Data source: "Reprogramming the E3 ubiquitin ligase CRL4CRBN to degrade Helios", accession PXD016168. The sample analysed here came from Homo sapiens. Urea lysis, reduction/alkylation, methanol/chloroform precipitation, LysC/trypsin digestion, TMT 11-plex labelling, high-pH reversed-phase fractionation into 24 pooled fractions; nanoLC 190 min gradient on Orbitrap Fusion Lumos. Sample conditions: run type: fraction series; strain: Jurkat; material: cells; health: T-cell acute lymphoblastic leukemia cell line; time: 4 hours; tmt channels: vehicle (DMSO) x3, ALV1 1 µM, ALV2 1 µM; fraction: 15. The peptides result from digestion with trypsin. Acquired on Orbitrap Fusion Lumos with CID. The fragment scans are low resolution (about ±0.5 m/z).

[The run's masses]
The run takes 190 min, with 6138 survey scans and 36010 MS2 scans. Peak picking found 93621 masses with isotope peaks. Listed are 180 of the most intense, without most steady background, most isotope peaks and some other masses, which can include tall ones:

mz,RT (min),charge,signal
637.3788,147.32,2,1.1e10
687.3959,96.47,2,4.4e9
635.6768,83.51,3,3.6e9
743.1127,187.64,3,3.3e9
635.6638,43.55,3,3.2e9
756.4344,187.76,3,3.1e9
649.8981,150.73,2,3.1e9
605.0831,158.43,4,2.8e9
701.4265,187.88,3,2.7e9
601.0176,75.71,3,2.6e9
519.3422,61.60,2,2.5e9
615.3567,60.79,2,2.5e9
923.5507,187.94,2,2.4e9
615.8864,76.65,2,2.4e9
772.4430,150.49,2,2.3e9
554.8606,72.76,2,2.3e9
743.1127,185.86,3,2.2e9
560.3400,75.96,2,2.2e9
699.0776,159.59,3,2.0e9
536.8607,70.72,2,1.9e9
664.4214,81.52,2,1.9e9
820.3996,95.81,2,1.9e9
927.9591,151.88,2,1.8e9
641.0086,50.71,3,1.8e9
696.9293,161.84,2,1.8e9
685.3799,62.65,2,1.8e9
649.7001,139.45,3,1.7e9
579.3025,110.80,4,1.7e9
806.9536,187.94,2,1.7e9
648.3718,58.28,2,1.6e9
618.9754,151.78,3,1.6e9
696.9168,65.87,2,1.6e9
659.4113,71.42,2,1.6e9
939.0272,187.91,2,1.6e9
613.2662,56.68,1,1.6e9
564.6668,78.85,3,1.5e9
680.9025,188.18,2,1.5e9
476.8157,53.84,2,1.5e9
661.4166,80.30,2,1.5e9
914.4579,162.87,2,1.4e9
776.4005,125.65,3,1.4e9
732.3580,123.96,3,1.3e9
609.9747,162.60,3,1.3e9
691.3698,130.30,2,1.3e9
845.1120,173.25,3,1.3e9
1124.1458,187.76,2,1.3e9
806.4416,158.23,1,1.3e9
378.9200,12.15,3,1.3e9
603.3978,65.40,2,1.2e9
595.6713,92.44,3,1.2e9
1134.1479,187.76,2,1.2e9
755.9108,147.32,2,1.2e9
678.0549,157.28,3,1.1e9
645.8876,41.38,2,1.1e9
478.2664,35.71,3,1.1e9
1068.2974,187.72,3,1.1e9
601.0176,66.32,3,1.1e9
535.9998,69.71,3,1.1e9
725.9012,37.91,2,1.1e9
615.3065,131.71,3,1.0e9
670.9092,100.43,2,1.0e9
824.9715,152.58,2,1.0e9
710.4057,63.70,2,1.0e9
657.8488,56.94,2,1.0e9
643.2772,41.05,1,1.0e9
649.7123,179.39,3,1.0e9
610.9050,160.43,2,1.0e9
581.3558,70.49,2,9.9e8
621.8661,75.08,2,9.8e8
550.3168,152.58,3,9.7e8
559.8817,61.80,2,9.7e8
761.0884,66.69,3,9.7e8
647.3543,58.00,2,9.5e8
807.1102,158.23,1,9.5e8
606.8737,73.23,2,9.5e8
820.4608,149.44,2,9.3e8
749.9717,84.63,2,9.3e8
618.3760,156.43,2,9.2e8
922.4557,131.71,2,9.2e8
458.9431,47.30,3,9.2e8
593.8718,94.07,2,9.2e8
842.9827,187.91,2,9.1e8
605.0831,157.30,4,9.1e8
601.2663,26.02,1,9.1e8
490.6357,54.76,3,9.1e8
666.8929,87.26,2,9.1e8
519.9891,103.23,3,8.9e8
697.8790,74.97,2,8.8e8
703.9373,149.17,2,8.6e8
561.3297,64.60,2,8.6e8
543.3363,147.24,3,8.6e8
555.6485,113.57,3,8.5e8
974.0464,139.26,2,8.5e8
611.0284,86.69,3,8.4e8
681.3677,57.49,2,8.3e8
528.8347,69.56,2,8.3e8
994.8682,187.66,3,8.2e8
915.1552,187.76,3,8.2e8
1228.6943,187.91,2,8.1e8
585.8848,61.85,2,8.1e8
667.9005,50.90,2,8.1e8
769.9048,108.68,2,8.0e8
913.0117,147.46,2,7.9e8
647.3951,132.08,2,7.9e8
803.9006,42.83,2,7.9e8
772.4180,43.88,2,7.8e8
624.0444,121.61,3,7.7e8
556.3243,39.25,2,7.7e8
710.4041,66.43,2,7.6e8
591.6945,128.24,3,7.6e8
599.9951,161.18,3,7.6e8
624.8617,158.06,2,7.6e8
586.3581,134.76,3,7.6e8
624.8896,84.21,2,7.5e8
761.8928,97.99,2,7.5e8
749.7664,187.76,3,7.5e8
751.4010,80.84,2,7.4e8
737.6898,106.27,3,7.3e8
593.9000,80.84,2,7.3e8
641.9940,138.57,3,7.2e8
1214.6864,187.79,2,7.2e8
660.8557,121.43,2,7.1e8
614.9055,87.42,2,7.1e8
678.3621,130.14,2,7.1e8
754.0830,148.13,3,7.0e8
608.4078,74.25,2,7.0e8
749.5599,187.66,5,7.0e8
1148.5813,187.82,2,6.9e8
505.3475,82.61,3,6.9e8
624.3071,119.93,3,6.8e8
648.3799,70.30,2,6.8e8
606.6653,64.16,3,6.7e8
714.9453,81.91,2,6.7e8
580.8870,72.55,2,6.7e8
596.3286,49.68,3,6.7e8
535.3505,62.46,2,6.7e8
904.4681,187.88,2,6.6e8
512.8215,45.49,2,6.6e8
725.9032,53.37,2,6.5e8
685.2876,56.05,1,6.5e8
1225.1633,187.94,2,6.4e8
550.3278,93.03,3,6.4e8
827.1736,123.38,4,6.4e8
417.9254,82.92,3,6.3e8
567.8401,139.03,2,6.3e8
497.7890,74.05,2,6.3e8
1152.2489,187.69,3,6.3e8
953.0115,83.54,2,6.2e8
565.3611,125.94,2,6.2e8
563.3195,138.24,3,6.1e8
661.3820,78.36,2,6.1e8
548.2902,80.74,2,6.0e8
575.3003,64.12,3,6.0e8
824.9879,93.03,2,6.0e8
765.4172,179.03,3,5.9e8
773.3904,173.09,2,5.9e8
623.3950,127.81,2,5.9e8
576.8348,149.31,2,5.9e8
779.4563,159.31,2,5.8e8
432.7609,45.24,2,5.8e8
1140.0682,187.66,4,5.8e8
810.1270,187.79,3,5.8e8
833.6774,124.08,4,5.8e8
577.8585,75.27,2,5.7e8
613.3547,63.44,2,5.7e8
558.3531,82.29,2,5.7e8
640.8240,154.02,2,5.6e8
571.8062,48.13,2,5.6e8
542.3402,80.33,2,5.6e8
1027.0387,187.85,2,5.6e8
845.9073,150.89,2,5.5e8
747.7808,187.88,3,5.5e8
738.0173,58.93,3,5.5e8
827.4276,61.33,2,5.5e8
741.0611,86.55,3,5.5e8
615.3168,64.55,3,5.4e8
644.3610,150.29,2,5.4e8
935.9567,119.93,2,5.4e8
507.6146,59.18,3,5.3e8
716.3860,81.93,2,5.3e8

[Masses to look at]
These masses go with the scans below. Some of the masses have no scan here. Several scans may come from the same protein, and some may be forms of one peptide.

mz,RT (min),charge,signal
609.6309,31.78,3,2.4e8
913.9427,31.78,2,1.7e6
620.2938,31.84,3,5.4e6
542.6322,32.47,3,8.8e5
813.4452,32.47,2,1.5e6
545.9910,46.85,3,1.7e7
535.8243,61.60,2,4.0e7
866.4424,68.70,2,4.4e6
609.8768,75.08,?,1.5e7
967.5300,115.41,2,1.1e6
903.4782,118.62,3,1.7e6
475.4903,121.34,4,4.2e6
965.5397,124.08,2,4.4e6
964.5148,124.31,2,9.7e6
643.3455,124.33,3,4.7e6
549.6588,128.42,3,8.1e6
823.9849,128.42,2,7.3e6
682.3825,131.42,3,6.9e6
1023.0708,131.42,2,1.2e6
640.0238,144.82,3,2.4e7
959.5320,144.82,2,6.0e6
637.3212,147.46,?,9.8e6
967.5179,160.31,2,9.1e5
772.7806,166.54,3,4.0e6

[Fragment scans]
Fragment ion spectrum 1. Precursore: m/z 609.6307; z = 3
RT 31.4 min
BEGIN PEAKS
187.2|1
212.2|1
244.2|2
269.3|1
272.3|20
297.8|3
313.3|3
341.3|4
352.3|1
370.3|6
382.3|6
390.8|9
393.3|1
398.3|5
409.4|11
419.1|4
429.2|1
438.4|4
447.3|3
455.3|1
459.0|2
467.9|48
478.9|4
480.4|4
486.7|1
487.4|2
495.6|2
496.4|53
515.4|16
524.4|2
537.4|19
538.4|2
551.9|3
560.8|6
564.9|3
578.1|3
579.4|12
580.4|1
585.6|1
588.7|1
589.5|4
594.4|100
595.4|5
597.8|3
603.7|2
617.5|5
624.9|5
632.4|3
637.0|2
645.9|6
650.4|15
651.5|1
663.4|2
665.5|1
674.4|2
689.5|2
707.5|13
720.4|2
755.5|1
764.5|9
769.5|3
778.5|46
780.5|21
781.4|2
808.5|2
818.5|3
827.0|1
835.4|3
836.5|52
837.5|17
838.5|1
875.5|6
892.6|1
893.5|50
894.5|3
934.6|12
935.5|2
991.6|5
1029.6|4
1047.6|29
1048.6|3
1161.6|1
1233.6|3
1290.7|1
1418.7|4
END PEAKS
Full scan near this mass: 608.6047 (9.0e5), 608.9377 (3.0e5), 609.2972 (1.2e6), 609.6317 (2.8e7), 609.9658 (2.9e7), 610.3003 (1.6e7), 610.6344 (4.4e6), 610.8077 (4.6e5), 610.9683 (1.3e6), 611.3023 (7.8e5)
Candidates, best first:
  [TMT6plex]-YGEAGEGPGWGGAHPR, secure, 99%
Fragment matches: {"272.3": "y2+", "297.8": "y6++", "390.8": "y7++", "393.3": "b1+", "409.4": "y3+", "467.9": "y9++", "480.4": "y4+", "496.4": "y10++", "515.4": "b9-H2O++", "524.4": "b9++", "537.4": "y5+", "538.4": "y5+ M+1", "551.9": "y11-H2O++", "560.8": "y11++", "579.4": "b3+", "580.4": "b3+ M+1", "589.5": "y12++", "594.4": "y6+", "595.4": "y6+ M+1", "617.5": "b10++", "624.9": "y13++", "632.4": "b4-H2O+", "637.0": "b11-H2O++", "645.9": "b11++", "650.4": "b4+", "651.5": "b4+ M+1", "707.5": "b5+", "769.5": "b14-H2O++", "778.5": "b14++", "780.5": "y7+", "781.4": "y7+ M+1", "836.5": "b6+", "875.5": "b7-H2O+", "893.5": "b7+", "894.5": "b7+ M+1", "934.6": "y9+", "935.5": "y9+ M+1", "991.6": "y10+", "1029.6": "b9-H2O+", "1047.6": "b9+", "1048.6": "b9+ M+1", "1233.6": "b10+", "1290.7": "b11+", "1418.7": "b13+"}

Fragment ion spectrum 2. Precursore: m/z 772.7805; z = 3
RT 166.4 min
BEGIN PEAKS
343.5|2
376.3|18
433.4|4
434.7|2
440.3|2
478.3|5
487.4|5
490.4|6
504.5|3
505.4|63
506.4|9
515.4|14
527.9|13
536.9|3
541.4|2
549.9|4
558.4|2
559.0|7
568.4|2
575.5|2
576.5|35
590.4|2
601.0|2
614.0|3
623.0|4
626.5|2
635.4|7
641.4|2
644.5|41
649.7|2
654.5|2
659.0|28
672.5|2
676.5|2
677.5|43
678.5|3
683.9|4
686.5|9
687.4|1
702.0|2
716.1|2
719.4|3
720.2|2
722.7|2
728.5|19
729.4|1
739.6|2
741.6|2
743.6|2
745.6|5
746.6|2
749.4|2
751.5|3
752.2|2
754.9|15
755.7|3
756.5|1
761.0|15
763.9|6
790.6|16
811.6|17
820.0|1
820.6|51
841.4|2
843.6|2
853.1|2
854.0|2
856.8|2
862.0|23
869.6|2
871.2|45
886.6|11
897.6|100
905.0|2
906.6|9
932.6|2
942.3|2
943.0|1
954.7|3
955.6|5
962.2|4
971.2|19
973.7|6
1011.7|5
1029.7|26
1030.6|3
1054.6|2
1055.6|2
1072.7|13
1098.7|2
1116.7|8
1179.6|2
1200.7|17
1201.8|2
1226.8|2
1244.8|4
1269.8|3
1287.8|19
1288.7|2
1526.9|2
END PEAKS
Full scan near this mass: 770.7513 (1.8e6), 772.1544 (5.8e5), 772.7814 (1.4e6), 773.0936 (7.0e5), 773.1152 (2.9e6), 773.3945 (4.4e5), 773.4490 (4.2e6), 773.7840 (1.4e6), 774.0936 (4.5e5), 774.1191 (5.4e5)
Candidates, best first:
  [TMT6plex]-LM[Oxidation]PVSLSVQSPAALTAEK[TMT6plex], secure, 99%
Fragment matches: {"376.3": "y1+", "490.4": "b2+", "505.4": "y2+", "506.4": "y2+ M+1", "515.4": "y8++", "549.9": "y9-H2O++", "558.4": "y3-H2O+", "559.0": "y9++", "576.5": "y3+", "614.0": "y10-H2O++", "623.0": "y10++", "635.4": "b10-H2O++", "644.5": "b10++", "677.5": "y4+", "678.5": "y4+ M+1", "686.5": "b4+", "687.4": "b4+ M+1", "728.5": "b12++", "754.9": "b13-H2O++", "790.6": "y5+", "811.6": "b14-H2O++", "820.6": "b14++", "862.0": "b15-H2O++", "871.2": "b15++", "886.6": "b6+", "897.6": "b16-H2O++", "906.6": "b16++", "932.6": "y7+", "955.6": "b7-H2O+", "962.2": "b17-H2O++", "971.2": "b17++", "973.7": "b7+", "1011.7": "y8-H2O+", "1029.7": "y8+", "1030.6": "y8+ M+1", "1072.7": "b8+", "1116.7": "y9+", "1200.7": "b9+", "1201.8": "b9+ M+1", "1244.8": "y10+", "1269.8": "b10-H2O+", "1287.8": "b10+", "1288.7": "b10+ M+1"}

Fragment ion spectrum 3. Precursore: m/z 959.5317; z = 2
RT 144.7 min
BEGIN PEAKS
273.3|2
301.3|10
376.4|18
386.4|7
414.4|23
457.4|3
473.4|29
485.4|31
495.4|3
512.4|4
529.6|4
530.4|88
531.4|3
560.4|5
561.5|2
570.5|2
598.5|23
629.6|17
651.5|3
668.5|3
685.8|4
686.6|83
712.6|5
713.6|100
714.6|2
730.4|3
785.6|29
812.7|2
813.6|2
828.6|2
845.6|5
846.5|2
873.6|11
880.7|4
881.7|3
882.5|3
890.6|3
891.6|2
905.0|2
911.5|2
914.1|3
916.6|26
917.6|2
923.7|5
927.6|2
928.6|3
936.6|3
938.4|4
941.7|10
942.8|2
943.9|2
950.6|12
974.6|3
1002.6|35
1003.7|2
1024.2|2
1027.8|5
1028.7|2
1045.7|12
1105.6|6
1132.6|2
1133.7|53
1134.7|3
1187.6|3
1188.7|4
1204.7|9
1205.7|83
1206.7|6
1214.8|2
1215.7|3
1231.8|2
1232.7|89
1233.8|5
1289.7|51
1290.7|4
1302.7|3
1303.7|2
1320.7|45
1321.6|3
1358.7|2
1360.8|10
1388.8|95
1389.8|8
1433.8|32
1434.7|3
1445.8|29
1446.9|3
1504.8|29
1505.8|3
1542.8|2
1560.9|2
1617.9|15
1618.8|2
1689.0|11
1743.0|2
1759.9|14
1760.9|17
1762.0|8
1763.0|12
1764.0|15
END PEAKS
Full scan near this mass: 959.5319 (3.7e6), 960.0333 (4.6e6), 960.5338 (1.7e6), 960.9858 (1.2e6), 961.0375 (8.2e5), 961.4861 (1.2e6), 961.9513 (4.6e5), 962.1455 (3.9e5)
Candidates, best first:
  [TMT6plex]-ALALDC[Carbamidomethyl]EMVGVGPK[TMT6plex], secure, 99%
Fragment matches: {"273.3": "a1+", "301.3": "b1+", "376.4": "y1+", "386.4": "a2+", "414.4": "b2+", "457.4": "a3+", "473.4": "y2+", "485.4": "b3+", "512.4": "y3-H2O+", "530.4": "y3+", "531.4": "y3+ M+1", "570.5": "a4+", "598.5": "b4+", "629.6": "y4+", "668.5": "y5-H2O+", "686.6": "y5+", "713.6": "b5+", "714.6": "b5+ M+1", "785.6": "y6+", "845.6": "a6+", "873.6": "b6+", "916.6": "y7+", "917.6": "y7+ M+1", "950.6": "precursor-H2O++", "974.6": "a7+", "1002.6": "b7+", "1003.7": "b7+ M+1", "1027.8": "y8-H2O+", "1045.7": "y8+", "1105.6": "a8+", "1133.7": "b8+", "1134.7": "b8+ M+1", "1187.6": "y9-H2O+", "1188.7": "y9-NH3+", "1204.7": "a9+", "1205.7": "y9+", "1206.7": "y9+ M+1", "1214.8": "b9-H2O+", "1215.7": "b9-NH3+", "1232.7": "b9+", "1233.8": "b9+ M+1", "1289.7": "b10+", "1290.7": "b10+ M+1", "1302.7": "y10-H2O+", "1320.7": "y10+", "1321.6": "y10+ M+1", "1360.8": "a11+", "1388.8": "b11+", "1389.8": "b11+ M+1", "1433.8": "y11+", "1434.7": "y11+ M+1", "1445.8": "b12+", "1446.9": "b12+ M+1", "1504.8": "y12+", "1505.8": "y12+ M+1", "1542.8": "b13+", "1617.9": "y13+", "1618.8": "y13+ M+1"}

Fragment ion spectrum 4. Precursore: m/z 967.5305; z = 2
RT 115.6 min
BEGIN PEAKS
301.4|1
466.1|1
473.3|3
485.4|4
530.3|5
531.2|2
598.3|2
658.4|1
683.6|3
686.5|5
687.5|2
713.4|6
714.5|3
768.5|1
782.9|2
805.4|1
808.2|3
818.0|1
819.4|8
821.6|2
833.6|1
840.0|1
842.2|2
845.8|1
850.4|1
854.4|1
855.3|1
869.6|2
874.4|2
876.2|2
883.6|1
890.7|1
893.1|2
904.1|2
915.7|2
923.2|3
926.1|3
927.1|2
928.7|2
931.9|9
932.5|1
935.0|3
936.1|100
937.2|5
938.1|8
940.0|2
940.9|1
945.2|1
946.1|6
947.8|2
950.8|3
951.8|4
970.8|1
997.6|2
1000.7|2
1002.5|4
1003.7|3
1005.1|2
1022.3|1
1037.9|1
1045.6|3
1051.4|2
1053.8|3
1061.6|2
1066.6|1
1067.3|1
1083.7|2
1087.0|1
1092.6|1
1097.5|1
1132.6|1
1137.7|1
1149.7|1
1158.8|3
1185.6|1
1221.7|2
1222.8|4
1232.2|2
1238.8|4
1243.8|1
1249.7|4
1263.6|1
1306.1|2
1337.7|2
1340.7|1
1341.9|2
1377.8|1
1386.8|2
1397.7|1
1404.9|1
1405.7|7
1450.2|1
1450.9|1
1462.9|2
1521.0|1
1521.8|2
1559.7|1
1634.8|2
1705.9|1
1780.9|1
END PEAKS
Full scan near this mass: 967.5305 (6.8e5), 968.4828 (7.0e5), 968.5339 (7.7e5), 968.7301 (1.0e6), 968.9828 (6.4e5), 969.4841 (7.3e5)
Against scan 3, the neutral mass is about 16.00 Da heavier. The peaks in common include that scan's b3+, b4+, b5+, b7+, y2+, y3+ and y5+. Shifted by that mass: scan 3's y9+ to 1221.7.
Candidates, best first:
  [TMT6plex]-ALALDC[Carbamidomethyl]EM[Oxidation]VGVGPK[TMT6plex], probable, 90%
Fragment matches: {"473.3": "y2+", "485.4": "b3+", "530.3": "y3+", "531.2": "y3+ M+1", "598.3": "b4+", "686.5": "y5+", "687.5": "y5+ M+1", "713.4": "b5+", "714.5": "b5+ M+1", "1002.5": "b7+", "1003.7": "b7+ M+1", "1221.7": "y9+"}

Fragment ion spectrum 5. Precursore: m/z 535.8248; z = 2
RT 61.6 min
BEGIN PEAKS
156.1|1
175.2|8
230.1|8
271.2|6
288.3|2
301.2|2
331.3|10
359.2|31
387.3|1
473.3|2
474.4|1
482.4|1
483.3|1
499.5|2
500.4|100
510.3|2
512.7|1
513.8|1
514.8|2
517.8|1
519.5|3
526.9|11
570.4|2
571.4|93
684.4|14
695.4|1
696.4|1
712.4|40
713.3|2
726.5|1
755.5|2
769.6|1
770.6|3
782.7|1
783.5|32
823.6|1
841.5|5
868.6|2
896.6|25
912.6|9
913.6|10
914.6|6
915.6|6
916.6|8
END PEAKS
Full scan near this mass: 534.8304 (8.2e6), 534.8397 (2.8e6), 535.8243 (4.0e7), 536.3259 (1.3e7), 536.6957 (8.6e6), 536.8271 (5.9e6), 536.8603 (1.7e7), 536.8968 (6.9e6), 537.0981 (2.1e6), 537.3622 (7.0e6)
Candidates, best first:
  [TMT6plex]-Q[Deamidated]PDLVLR, secure, 99%
Fragment matches: {"175.2": "y1+", "271.2": "y2-NH3+", "288.3": "y2+", "331.3": "a1+", "359.2": "b1+", "387.3": "y3+", "500.4": "y4+", "526.9": "precursor-H2O++", "571.4": "b3+", "684.4": "b4+", "712.4": "y6+", "713.3": "y6+ M+1", "783.5": "b5+", "896.6": "b6+"}

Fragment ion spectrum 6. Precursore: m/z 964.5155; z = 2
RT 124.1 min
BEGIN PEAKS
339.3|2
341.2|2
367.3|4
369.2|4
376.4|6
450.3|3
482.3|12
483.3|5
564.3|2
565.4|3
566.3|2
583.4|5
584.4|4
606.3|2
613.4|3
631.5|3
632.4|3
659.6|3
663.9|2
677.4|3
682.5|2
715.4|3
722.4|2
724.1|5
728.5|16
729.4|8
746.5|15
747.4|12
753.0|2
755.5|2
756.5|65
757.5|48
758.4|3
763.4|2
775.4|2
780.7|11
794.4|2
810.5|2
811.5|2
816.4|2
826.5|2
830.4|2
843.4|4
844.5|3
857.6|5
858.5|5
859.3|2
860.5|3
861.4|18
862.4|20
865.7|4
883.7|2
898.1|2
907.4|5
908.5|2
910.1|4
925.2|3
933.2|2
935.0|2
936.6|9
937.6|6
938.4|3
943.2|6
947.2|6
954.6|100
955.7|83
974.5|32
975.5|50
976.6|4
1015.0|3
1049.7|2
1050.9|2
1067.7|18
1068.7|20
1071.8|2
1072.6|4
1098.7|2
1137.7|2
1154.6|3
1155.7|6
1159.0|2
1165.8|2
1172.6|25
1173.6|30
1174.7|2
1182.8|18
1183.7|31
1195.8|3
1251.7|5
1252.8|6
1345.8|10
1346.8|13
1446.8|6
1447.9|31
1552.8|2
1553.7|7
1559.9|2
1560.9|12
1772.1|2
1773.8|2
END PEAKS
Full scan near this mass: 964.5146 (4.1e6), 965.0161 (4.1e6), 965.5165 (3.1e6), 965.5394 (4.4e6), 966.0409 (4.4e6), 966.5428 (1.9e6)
Candidates, best first:
  DPGVITYDLPTPPGEK[TMT6plex], secure, 99%
Fragment matches: {"341.2": "a4+", "369.2": "b4+", "376.4": "y1+", "482.3": "b5+", "483.3": "b5+ M+1", "565.4": "b6-H2O+", "583.4": "b6+", "724.1": "y11++", "728.5": "b7-H2O+", "746.5": "b7+", "756.5": "y5+", "780.7": "y12++", "843.4": "b8-H2O+", "844.5": "b8-H2O+ M+1", "857.6": "y6+", "861.4": "b8+", "936.6": "y7-H2O+", "954.6": "y7+", "974.5": "b9+", "1067.7": "y8+", "1154.6": "b11-H2O+", "1172.6": "b11+", "1182.8": "y9+", "1251.7": "b12-H2O+", "1345.8": "y10+", "1446.8": "y11+", "1552.8": "b15+"}

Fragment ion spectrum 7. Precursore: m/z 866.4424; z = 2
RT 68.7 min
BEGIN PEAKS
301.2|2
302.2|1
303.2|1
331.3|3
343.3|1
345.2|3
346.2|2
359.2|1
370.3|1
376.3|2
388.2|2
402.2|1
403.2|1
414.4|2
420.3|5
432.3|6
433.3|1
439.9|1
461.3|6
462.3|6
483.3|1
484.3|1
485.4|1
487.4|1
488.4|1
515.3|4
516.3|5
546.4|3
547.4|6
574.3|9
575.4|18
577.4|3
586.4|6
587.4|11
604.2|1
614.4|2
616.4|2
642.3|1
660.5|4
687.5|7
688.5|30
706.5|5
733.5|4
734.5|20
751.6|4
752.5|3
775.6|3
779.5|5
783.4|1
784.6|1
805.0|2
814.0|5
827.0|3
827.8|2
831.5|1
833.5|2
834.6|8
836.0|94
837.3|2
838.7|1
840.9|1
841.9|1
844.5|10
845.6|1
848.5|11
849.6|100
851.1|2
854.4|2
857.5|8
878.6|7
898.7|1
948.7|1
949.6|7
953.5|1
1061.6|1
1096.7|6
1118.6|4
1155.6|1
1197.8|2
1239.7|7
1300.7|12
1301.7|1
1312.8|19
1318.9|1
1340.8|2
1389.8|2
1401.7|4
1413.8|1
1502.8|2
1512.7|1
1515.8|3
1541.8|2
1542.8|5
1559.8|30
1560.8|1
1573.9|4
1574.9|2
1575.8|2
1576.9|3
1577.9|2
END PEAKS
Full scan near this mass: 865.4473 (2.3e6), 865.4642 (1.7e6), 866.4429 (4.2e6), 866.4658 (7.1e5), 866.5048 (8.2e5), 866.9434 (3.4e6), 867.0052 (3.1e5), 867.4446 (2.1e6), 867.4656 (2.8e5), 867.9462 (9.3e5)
Candidates, best first: no confident match

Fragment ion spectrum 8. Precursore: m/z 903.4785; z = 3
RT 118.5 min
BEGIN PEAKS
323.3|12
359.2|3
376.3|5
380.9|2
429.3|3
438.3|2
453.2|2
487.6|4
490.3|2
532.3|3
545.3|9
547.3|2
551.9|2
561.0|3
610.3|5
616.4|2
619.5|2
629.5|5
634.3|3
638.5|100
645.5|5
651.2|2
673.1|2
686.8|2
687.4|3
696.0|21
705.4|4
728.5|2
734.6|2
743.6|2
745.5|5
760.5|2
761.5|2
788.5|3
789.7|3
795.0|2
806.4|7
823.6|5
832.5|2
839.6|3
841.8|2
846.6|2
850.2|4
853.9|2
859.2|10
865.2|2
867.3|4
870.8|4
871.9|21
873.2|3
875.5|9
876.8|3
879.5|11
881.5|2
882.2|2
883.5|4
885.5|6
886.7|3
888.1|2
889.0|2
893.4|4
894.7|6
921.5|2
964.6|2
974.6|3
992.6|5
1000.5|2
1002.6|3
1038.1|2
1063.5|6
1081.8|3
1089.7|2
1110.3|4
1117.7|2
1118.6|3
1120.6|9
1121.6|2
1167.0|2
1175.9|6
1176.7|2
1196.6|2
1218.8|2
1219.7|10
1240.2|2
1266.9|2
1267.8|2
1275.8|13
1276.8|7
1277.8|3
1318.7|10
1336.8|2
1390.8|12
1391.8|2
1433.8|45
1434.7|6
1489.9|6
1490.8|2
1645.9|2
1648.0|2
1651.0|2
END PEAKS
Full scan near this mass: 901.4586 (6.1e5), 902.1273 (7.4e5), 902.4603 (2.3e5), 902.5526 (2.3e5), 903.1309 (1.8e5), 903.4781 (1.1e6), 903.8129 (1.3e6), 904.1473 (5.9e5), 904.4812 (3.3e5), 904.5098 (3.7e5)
Candidates, best first:
  [TMT6plex]-EMGSATSVAGVVN[Deamidated]GESLEDIRK[TMT6plex], secure, 99%
Fragment matches: {"323.3": "y3++", "359.2": "b1+", "376.3": "y1+", "380.9": "y4++", "490.3": "b2+", "545.3": "y7++", "547.3": "b3+", "616.4": "b4-H2O+", "634.3": "b4+", "638.5": "y9++", "645.5": "y3+", "696.0": "y10++", "705.4": "b5+", "745.5": "y11++", "760.5": "y4+", "788.5": "b6-H2O+", "795.0": "y12++", "806.4": "b6+", "823.6": "y13++", "859.2": "y14++", "875.5": "b7-H2O+", "974.6": "b8-H2O+", "992.6": "b8+", "1063.5": "b9+", "1081.8": "y19++", "1089.7": "y7+", "1110.3": "y20++", "1120.6": "b10+", "1121.6": "b10+ M+1", "1175.9": "y21++", "1218.8": "y8+", "1219.7": "b11+", "1275.8": "y9+", "1276.8": "y9+ M+1", "1318.7": "b12+", "1390.8": "y10+", "1391.8": "y10+ M+1", "1433.8": "b13+", "1434.7": "b13+ M+1", "1489.9": "y11+", "1490.8": "b14+", "1645.9": "y13+"}

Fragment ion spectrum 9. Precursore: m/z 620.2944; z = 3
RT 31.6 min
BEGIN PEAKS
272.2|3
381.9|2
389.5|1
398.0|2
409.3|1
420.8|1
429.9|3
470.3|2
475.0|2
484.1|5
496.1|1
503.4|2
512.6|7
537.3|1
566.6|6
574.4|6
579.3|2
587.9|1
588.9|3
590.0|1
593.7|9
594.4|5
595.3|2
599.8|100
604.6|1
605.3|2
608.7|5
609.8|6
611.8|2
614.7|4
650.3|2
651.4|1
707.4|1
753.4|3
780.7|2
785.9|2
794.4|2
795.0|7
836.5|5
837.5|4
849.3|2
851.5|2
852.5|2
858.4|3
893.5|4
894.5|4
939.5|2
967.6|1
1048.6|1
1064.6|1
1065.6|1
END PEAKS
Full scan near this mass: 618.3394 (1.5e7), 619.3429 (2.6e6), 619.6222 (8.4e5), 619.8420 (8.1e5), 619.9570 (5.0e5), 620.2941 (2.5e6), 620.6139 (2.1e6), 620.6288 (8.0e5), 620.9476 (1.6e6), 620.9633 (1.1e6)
Candidates, best first: unidentified

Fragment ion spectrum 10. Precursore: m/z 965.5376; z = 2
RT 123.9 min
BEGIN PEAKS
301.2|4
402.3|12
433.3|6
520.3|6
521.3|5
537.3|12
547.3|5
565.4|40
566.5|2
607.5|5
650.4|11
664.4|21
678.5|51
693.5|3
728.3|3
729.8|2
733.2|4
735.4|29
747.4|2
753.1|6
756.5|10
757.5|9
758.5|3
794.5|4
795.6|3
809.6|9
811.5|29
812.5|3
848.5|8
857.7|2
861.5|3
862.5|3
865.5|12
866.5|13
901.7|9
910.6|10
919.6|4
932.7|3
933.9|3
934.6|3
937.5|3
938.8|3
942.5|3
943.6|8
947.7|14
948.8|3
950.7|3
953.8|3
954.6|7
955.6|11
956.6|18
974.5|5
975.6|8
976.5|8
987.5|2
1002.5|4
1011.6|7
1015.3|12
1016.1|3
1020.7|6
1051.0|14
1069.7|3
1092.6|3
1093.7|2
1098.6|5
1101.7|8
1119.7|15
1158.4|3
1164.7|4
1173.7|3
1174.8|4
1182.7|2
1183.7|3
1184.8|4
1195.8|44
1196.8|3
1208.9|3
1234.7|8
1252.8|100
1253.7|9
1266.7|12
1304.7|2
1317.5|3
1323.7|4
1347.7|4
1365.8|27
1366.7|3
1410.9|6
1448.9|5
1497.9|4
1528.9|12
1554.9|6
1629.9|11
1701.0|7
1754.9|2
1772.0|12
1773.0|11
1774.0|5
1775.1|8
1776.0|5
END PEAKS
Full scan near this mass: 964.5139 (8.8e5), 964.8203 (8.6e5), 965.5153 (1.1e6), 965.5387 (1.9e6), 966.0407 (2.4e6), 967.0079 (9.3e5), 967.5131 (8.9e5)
Candidates, best first:
  [TMT6plex]-ATYIGPSTVFGSSGK[TMT6plex], secure, 99%
Fragment matches: {"301.2": "b1+", "402.3": "b2+", "433.3": "y2+", "520.3": "y3+", "537.3": "a3+", "547.3": "b3-H2O+", "565.4": "b3+", "566.5": "b3+ M+1", "607.5": "y4+", "650.4": "a4+", "664.4": "y5+", "678.5": "b4+", "735.4": "b5+", "794.5": "y6-NH3+", "811.5": "y6+", "812.5": "y6+ M+1", "901.7": "b7-H2O+", "910.6": "y7+", "919.6": "b7+", "956.6": "precursor-H2O++", "1011.6": "y8+", "1020.7": "b8+", "1098.6": "y9+", "1101.7": "b9-H2O+", "1119.7": "b9+", "1195.8": "y10+", "1196.8": "y10+ M+1", "1234.7": "y11-H2O+", "1252.8": "y11+", "1253.7": "y11+ M+1", "1266.7": "b10+", "1323.7": "b11+", "1347.7": "y12-H2O+", "1365.8": "y12+", "1366.7": "y12+ M+1", "1410.9": "b12+", "1497.9": "b13+", "1528.9": "y13+", "1554.9": "b14+", "1629.9": "y14+"}

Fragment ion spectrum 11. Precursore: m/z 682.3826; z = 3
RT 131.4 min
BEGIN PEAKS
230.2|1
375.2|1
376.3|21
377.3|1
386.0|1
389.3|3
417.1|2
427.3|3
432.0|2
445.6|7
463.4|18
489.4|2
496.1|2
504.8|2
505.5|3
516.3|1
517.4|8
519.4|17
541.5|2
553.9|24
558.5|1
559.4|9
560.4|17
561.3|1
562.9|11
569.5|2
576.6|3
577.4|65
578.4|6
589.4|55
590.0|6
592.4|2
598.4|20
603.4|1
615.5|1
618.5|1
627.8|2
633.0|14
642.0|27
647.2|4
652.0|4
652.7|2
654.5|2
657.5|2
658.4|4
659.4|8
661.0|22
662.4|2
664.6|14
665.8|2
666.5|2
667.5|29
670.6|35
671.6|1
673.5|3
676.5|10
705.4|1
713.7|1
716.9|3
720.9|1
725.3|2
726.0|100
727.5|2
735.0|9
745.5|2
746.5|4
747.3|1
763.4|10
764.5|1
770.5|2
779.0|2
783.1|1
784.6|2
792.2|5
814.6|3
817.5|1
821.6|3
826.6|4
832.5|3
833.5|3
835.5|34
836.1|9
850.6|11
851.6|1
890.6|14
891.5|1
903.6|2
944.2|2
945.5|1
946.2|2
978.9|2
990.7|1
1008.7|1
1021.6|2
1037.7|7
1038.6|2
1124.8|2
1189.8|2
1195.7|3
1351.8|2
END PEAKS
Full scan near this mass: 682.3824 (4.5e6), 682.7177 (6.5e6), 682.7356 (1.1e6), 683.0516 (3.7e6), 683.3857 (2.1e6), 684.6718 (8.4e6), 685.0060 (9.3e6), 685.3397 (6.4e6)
Candidates, best first:
  [TMT6plex]-STVYPIFSASSVNSK[TMT6plex], secure, 99%
Fragment matches: {"376.3": "y1+", "377.3": "y1+ M+1", "463.4": "y2+", "489.4": "a3+", "517.4": "b3+", "519.4": "b7++", "553.9": "b8-H2O++", "559.4": "y3-H2O+", "560.4": "y3-NH3+", "561.3": "y3-NH3+ M+1", "562.9": "b8++", "569.5": "y9-H2O++", "577.4": "y3+", "589.4": "b9-H2O++", "598.4": "b9++", "633.0": "b10-H2O++", "642.0": "b10++", "658.4": "y4-H2O+", "659.4": "y4-NH3+", "676.5": "y4+", "726.0": "b12-H2O++", "735.0": "b12++", "746.5": "y5-NH3+", "747.3": "y5-NH3+ M+1", "763.4": "y5+", "764.5": "y5+ M+1", "792.2": "b13++", "814.6": "y13++", "826.6": "b14-H2O++", "832.5": "y6-H2O+", "835.5": "b14++", "850.6": "y6+", "851.6": "y6+ M+1", "890.6": "b6+", "891.5": "b6+ M+1", "1037.7": "b7+", "1038.6": "b7+ M+1", "1195.7": "b9+"}

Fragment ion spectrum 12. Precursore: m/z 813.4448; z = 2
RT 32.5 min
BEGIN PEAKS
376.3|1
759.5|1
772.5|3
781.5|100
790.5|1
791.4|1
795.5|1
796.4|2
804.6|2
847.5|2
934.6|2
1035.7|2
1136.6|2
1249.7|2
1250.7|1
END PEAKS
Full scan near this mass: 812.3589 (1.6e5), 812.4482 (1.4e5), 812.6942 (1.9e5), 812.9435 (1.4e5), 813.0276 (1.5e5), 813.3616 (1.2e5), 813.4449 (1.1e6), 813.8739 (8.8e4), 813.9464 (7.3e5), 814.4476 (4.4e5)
Candidates, best first:
  [TMT6plex]-M[Oxidation]ITTSGPTSEK[TMT6plex], probable, 90%
Fragment matches: {"376.3": "y1+", "772.5": "y5-H2O+", "1136.6": "y9+", "1250.7": "b10+"}

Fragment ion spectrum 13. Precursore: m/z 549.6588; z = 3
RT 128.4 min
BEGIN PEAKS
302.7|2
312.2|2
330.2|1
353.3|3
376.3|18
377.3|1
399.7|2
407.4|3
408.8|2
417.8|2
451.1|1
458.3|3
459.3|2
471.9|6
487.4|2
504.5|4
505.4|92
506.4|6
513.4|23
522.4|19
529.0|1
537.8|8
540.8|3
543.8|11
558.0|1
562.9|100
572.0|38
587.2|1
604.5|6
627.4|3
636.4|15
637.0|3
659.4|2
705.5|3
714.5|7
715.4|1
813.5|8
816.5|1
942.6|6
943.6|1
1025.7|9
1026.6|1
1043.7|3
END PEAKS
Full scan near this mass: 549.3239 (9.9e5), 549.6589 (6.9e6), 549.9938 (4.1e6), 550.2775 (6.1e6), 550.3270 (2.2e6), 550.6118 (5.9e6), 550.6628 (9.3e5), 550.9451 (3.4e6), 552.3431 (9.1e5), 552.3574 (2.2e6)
Candidates, best first:
  [TMT6plex]-LELEVETVEK[TMT6plex], secure, 99%
Fragment matches: {"302.7": "y3++", "353.3": "y4++", "376.3": "y1+", "377.3": "y1+ M+1", "407.4": "b5++", "408.8": "y5-H2O++", "458.3": "y6-H2O++", "471.9": "b6++", "487.4": "y2-H2O+", "505.4": "y2+", "506.4": "y2+ M+1", "513.4": "b7-H2O++", "522.4": "b7++", "543.8": "precursor-H2O+++", "562.9": "b8-H2O++", "572.0": "b8++", "604.5": "y3+", "627.4": "b9-H2O++", "636.4": "b9++", "705.5": "y4+", "714.5": "b4+", "715.4": "b4+ M+1", "813.5": "b5+", "942.6": "b6+", "943.6": "b6+ M+1", "1025.7": "b7-H2O+", "1026.6": "b7-H2O+ M+1", "1043.7": "b7+"}

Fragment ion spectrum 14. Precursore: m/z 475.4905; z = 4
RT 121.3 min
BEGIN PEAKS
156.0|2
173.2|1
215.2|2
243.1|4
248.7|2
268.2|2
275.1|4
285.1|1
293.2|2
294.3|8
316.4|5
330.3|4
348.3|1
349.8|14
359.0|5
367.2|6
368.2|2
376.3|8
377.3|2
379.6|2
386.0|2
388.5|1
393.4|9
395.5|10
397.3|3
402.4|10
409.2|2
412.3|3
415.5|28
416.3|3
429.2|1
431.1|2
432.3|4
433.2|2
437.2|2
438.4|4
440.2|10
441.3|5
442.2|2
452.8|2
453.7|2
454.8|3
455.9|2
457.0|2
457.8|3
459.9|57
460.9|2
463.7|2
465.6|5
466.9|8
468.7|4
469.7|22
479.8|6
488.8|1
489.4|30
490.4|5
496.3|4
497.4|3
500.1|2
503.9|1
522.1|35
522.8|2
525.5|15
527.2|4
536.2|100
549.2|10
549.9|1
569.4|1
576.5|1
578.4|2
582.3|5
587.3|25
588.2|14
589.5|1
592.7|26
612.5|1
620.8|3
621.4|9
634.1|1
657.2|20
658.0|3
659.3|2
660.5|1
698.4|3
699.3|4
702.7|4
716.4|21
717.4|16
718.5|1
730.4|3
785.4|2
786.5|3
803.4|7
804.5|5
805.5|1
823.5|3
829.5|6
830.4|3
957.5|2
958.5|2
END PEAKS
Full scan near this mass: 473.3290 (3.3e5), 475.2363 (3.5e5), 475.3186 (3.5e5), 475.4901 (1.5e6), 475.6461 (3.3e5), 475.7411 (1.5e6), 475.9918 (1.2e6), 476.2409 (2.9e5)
Candidates, best first:
  [TMT6plex]-HEYGSPGILEFFHH, secure, 99%
Fragment matches: {"349.8": "b4-H2O++ or y5-H2O++", "367.2": "b1+", "368.2": "b1+ M+1", "395.5": "y10+++", "402.4": "b5++", "415.5": "y6++", "440.2": "y3+", "496.3": "b2+", "536.2": "b8++", "549.2": "y9++", "587.3": "y4+", "592.7": "y10++ or b9++", "620.8": "y11++", "657.2": "b10++", "659.3": "b3+", "716.4": "y5+ or b4+", "730.4": "b11++", "803.4": "b5+", "829.5": "y6+", "830.4": "y6+ M+1", "957.5": "b7+"}

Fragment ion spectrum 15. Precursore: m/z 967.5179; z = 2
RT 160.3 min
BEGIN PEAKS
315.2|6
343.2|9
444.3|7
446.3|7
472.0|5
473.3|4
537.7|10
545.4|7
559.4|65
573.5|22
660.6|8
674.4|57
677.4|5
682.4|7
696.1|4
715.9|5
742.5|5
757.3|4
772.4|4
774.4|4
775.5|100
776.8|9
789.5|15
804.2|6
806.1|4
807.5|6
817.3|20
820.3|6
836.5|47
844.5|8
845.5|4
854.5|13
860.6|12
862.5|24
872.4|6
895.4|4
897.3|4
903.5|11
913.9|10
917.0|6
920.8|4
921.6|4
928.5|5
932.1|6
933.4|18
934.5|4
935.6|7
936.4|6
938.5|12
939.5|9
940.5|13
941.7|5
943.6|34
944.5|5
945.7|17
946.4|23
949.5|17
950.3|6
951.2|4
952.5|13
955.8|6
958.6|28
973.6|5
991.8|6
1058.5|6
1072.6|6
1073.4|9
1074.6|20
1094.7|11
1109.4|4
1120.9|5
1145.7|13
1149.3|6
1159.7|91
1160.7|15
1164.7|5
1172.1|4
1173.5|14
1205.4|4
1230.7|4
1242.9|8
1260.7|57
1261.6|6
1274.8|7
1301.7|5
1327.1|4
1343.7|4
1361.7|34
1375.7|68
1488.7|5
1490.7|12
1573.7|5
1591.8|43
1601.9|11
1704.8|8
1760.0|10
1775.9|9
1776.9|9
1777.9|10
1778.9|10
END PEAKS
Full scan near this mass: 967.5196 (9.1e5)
Candidates, best first:
  [TMT6plex]-LTESDSVLADDILASR, secure, 99%
Fragment matches: {"343.2": "b1+", "444.3": "b2+", "446.3": "y4+", "545.4": "a3+", "559.4": "y5+", "573.5": "b3+", "660.6": "b4+", "674.4": "y6+", "772.4": "y7-NH3+", "775.5": "b5+", "789.5": "y7+", "844.5": "b6-H2O+", "845.5": "b6-H2O+ M+1", "860.6": "y8+", "862.5": "b6+", "943.6": "b7-H2O+", "958.6": "precursor-H2O++", "973.6": "y9+", "1072.6": "y10+", "1074.6": "b8+", "1145.7": "b9+", "1159.7": "y11+", "1160.7": "y11+ M+1", "1260.7": "b10+", "1261.6": "b10+ M+1", "1274.8": "y12+", "1343.7": "y13-H2O+", "1361.7": "y13+", "1375.7": "b11+", "1488.7": "b12+", "1490.7": "y14+", "1573.7": "y15-H2O+", "1591.8": "y15+", "1601.9": "b13+", "1760.0": "b15+"}

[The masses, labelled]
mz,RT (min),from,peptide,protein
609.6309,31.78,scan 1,[TMT6plex]-YGEAGEGPGWGGAHPR,VARS1
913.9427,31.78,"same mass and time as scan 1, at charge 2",[TMT6plex]-YGEAGEGPGWGGAHPR,VARS1
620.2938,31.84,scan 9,unassigned,-
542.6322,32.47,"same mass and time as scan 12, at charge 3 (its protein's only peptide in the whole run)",[TMT6plex]-M[Oxidation]ITTSGPTSEK[TMT6plex],MAP3K7 (rests on one peptide)
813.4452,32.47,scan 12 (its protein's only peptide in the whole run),[TMT6plex]-M[Oxidation]ITTSGPTSEK[TMT6plex],MAP3K7 (rests on one peptide)
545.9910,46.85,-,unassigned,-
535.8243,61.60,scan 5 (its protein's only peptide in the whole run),[TMT6plex]-Q[Deamidated]PDLVLR,GEMIN4 (rests on one peptide)
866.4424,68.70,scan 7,unassigned,-
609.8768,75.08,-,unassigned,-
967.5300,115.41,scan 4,[TMT6plex]-ALALDC[Carbamidomethyl]EM[Oxidation]VGVGPK[TMT6plex],REXO4
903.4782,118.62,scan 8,[TMT6plex]-EMGSATSVAGVVN[Deamidated]GESLEDIRK[TMT6plex],HIRA
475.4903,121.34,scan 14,[TMT6plex]-HEYGSPGILEFFHH,CYFIP2 (or a close relative)
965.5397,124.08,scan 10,[TMT6plex]-ATYIGPSTVFGSSGK[TMT6plex],HIRA
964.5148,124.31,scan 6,DPGVITYDLPTPPGEK[TMT6plex],VARS1
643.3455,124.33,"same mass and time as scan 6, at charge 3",DPGVITYDLPTPPGEK[TMT6plex],VARS1
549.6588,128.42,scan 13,[TMT6plex]-LELEVETVEK[TMT6plex],HIRA
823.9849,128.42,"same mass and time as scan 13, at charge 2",[TMT6plex]-LELEVETVEK[TMT6plex],HIRA
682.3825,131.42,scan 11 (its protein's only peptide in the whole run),[TMT6plex]-STVYPIFSASSVNSK[TMT6plex],ESCO2 (rests on one peptide)
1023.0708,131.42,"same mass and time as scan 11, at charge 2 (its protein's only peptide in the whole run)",[TMT6plex]-STVYPIFSASSVNSK[TMT6plex],ESCO2 (rests on one peptide)
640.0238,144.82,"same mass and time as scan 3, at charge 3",[TMT6plex]-ALALDC[Carbamidomethyl]EMVGVGPK[TMT6plex],REXO4
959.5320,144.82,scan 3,[TMT6plex]-ALALDC[Carbamidomethyl]EMVGVGPK[TMT6plex],REXO4
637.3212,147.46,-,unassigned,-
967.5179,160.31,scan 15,[TMT6plex]-LTESDSVLADDILASR,LMTK2
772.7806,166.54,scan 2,[TMT6plex]-LM[Oxidation]PVSLSVQSPAALTAEK[TMT6plex],HIRA

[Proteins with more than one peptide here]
- Scans 1 and 6: 2 peptides of Valine--tRNA ligase (VARS1, P26640). These scans cover residues 24-39 and 274-289 of its 1264 residues.
- Scans 2, 8, 10 and 13: 4 peptides of Protein HIRA (HIRA, P54198). These scans cover residues 100-114, 422-443, 631-640 and 652-669 of its 1017 residues.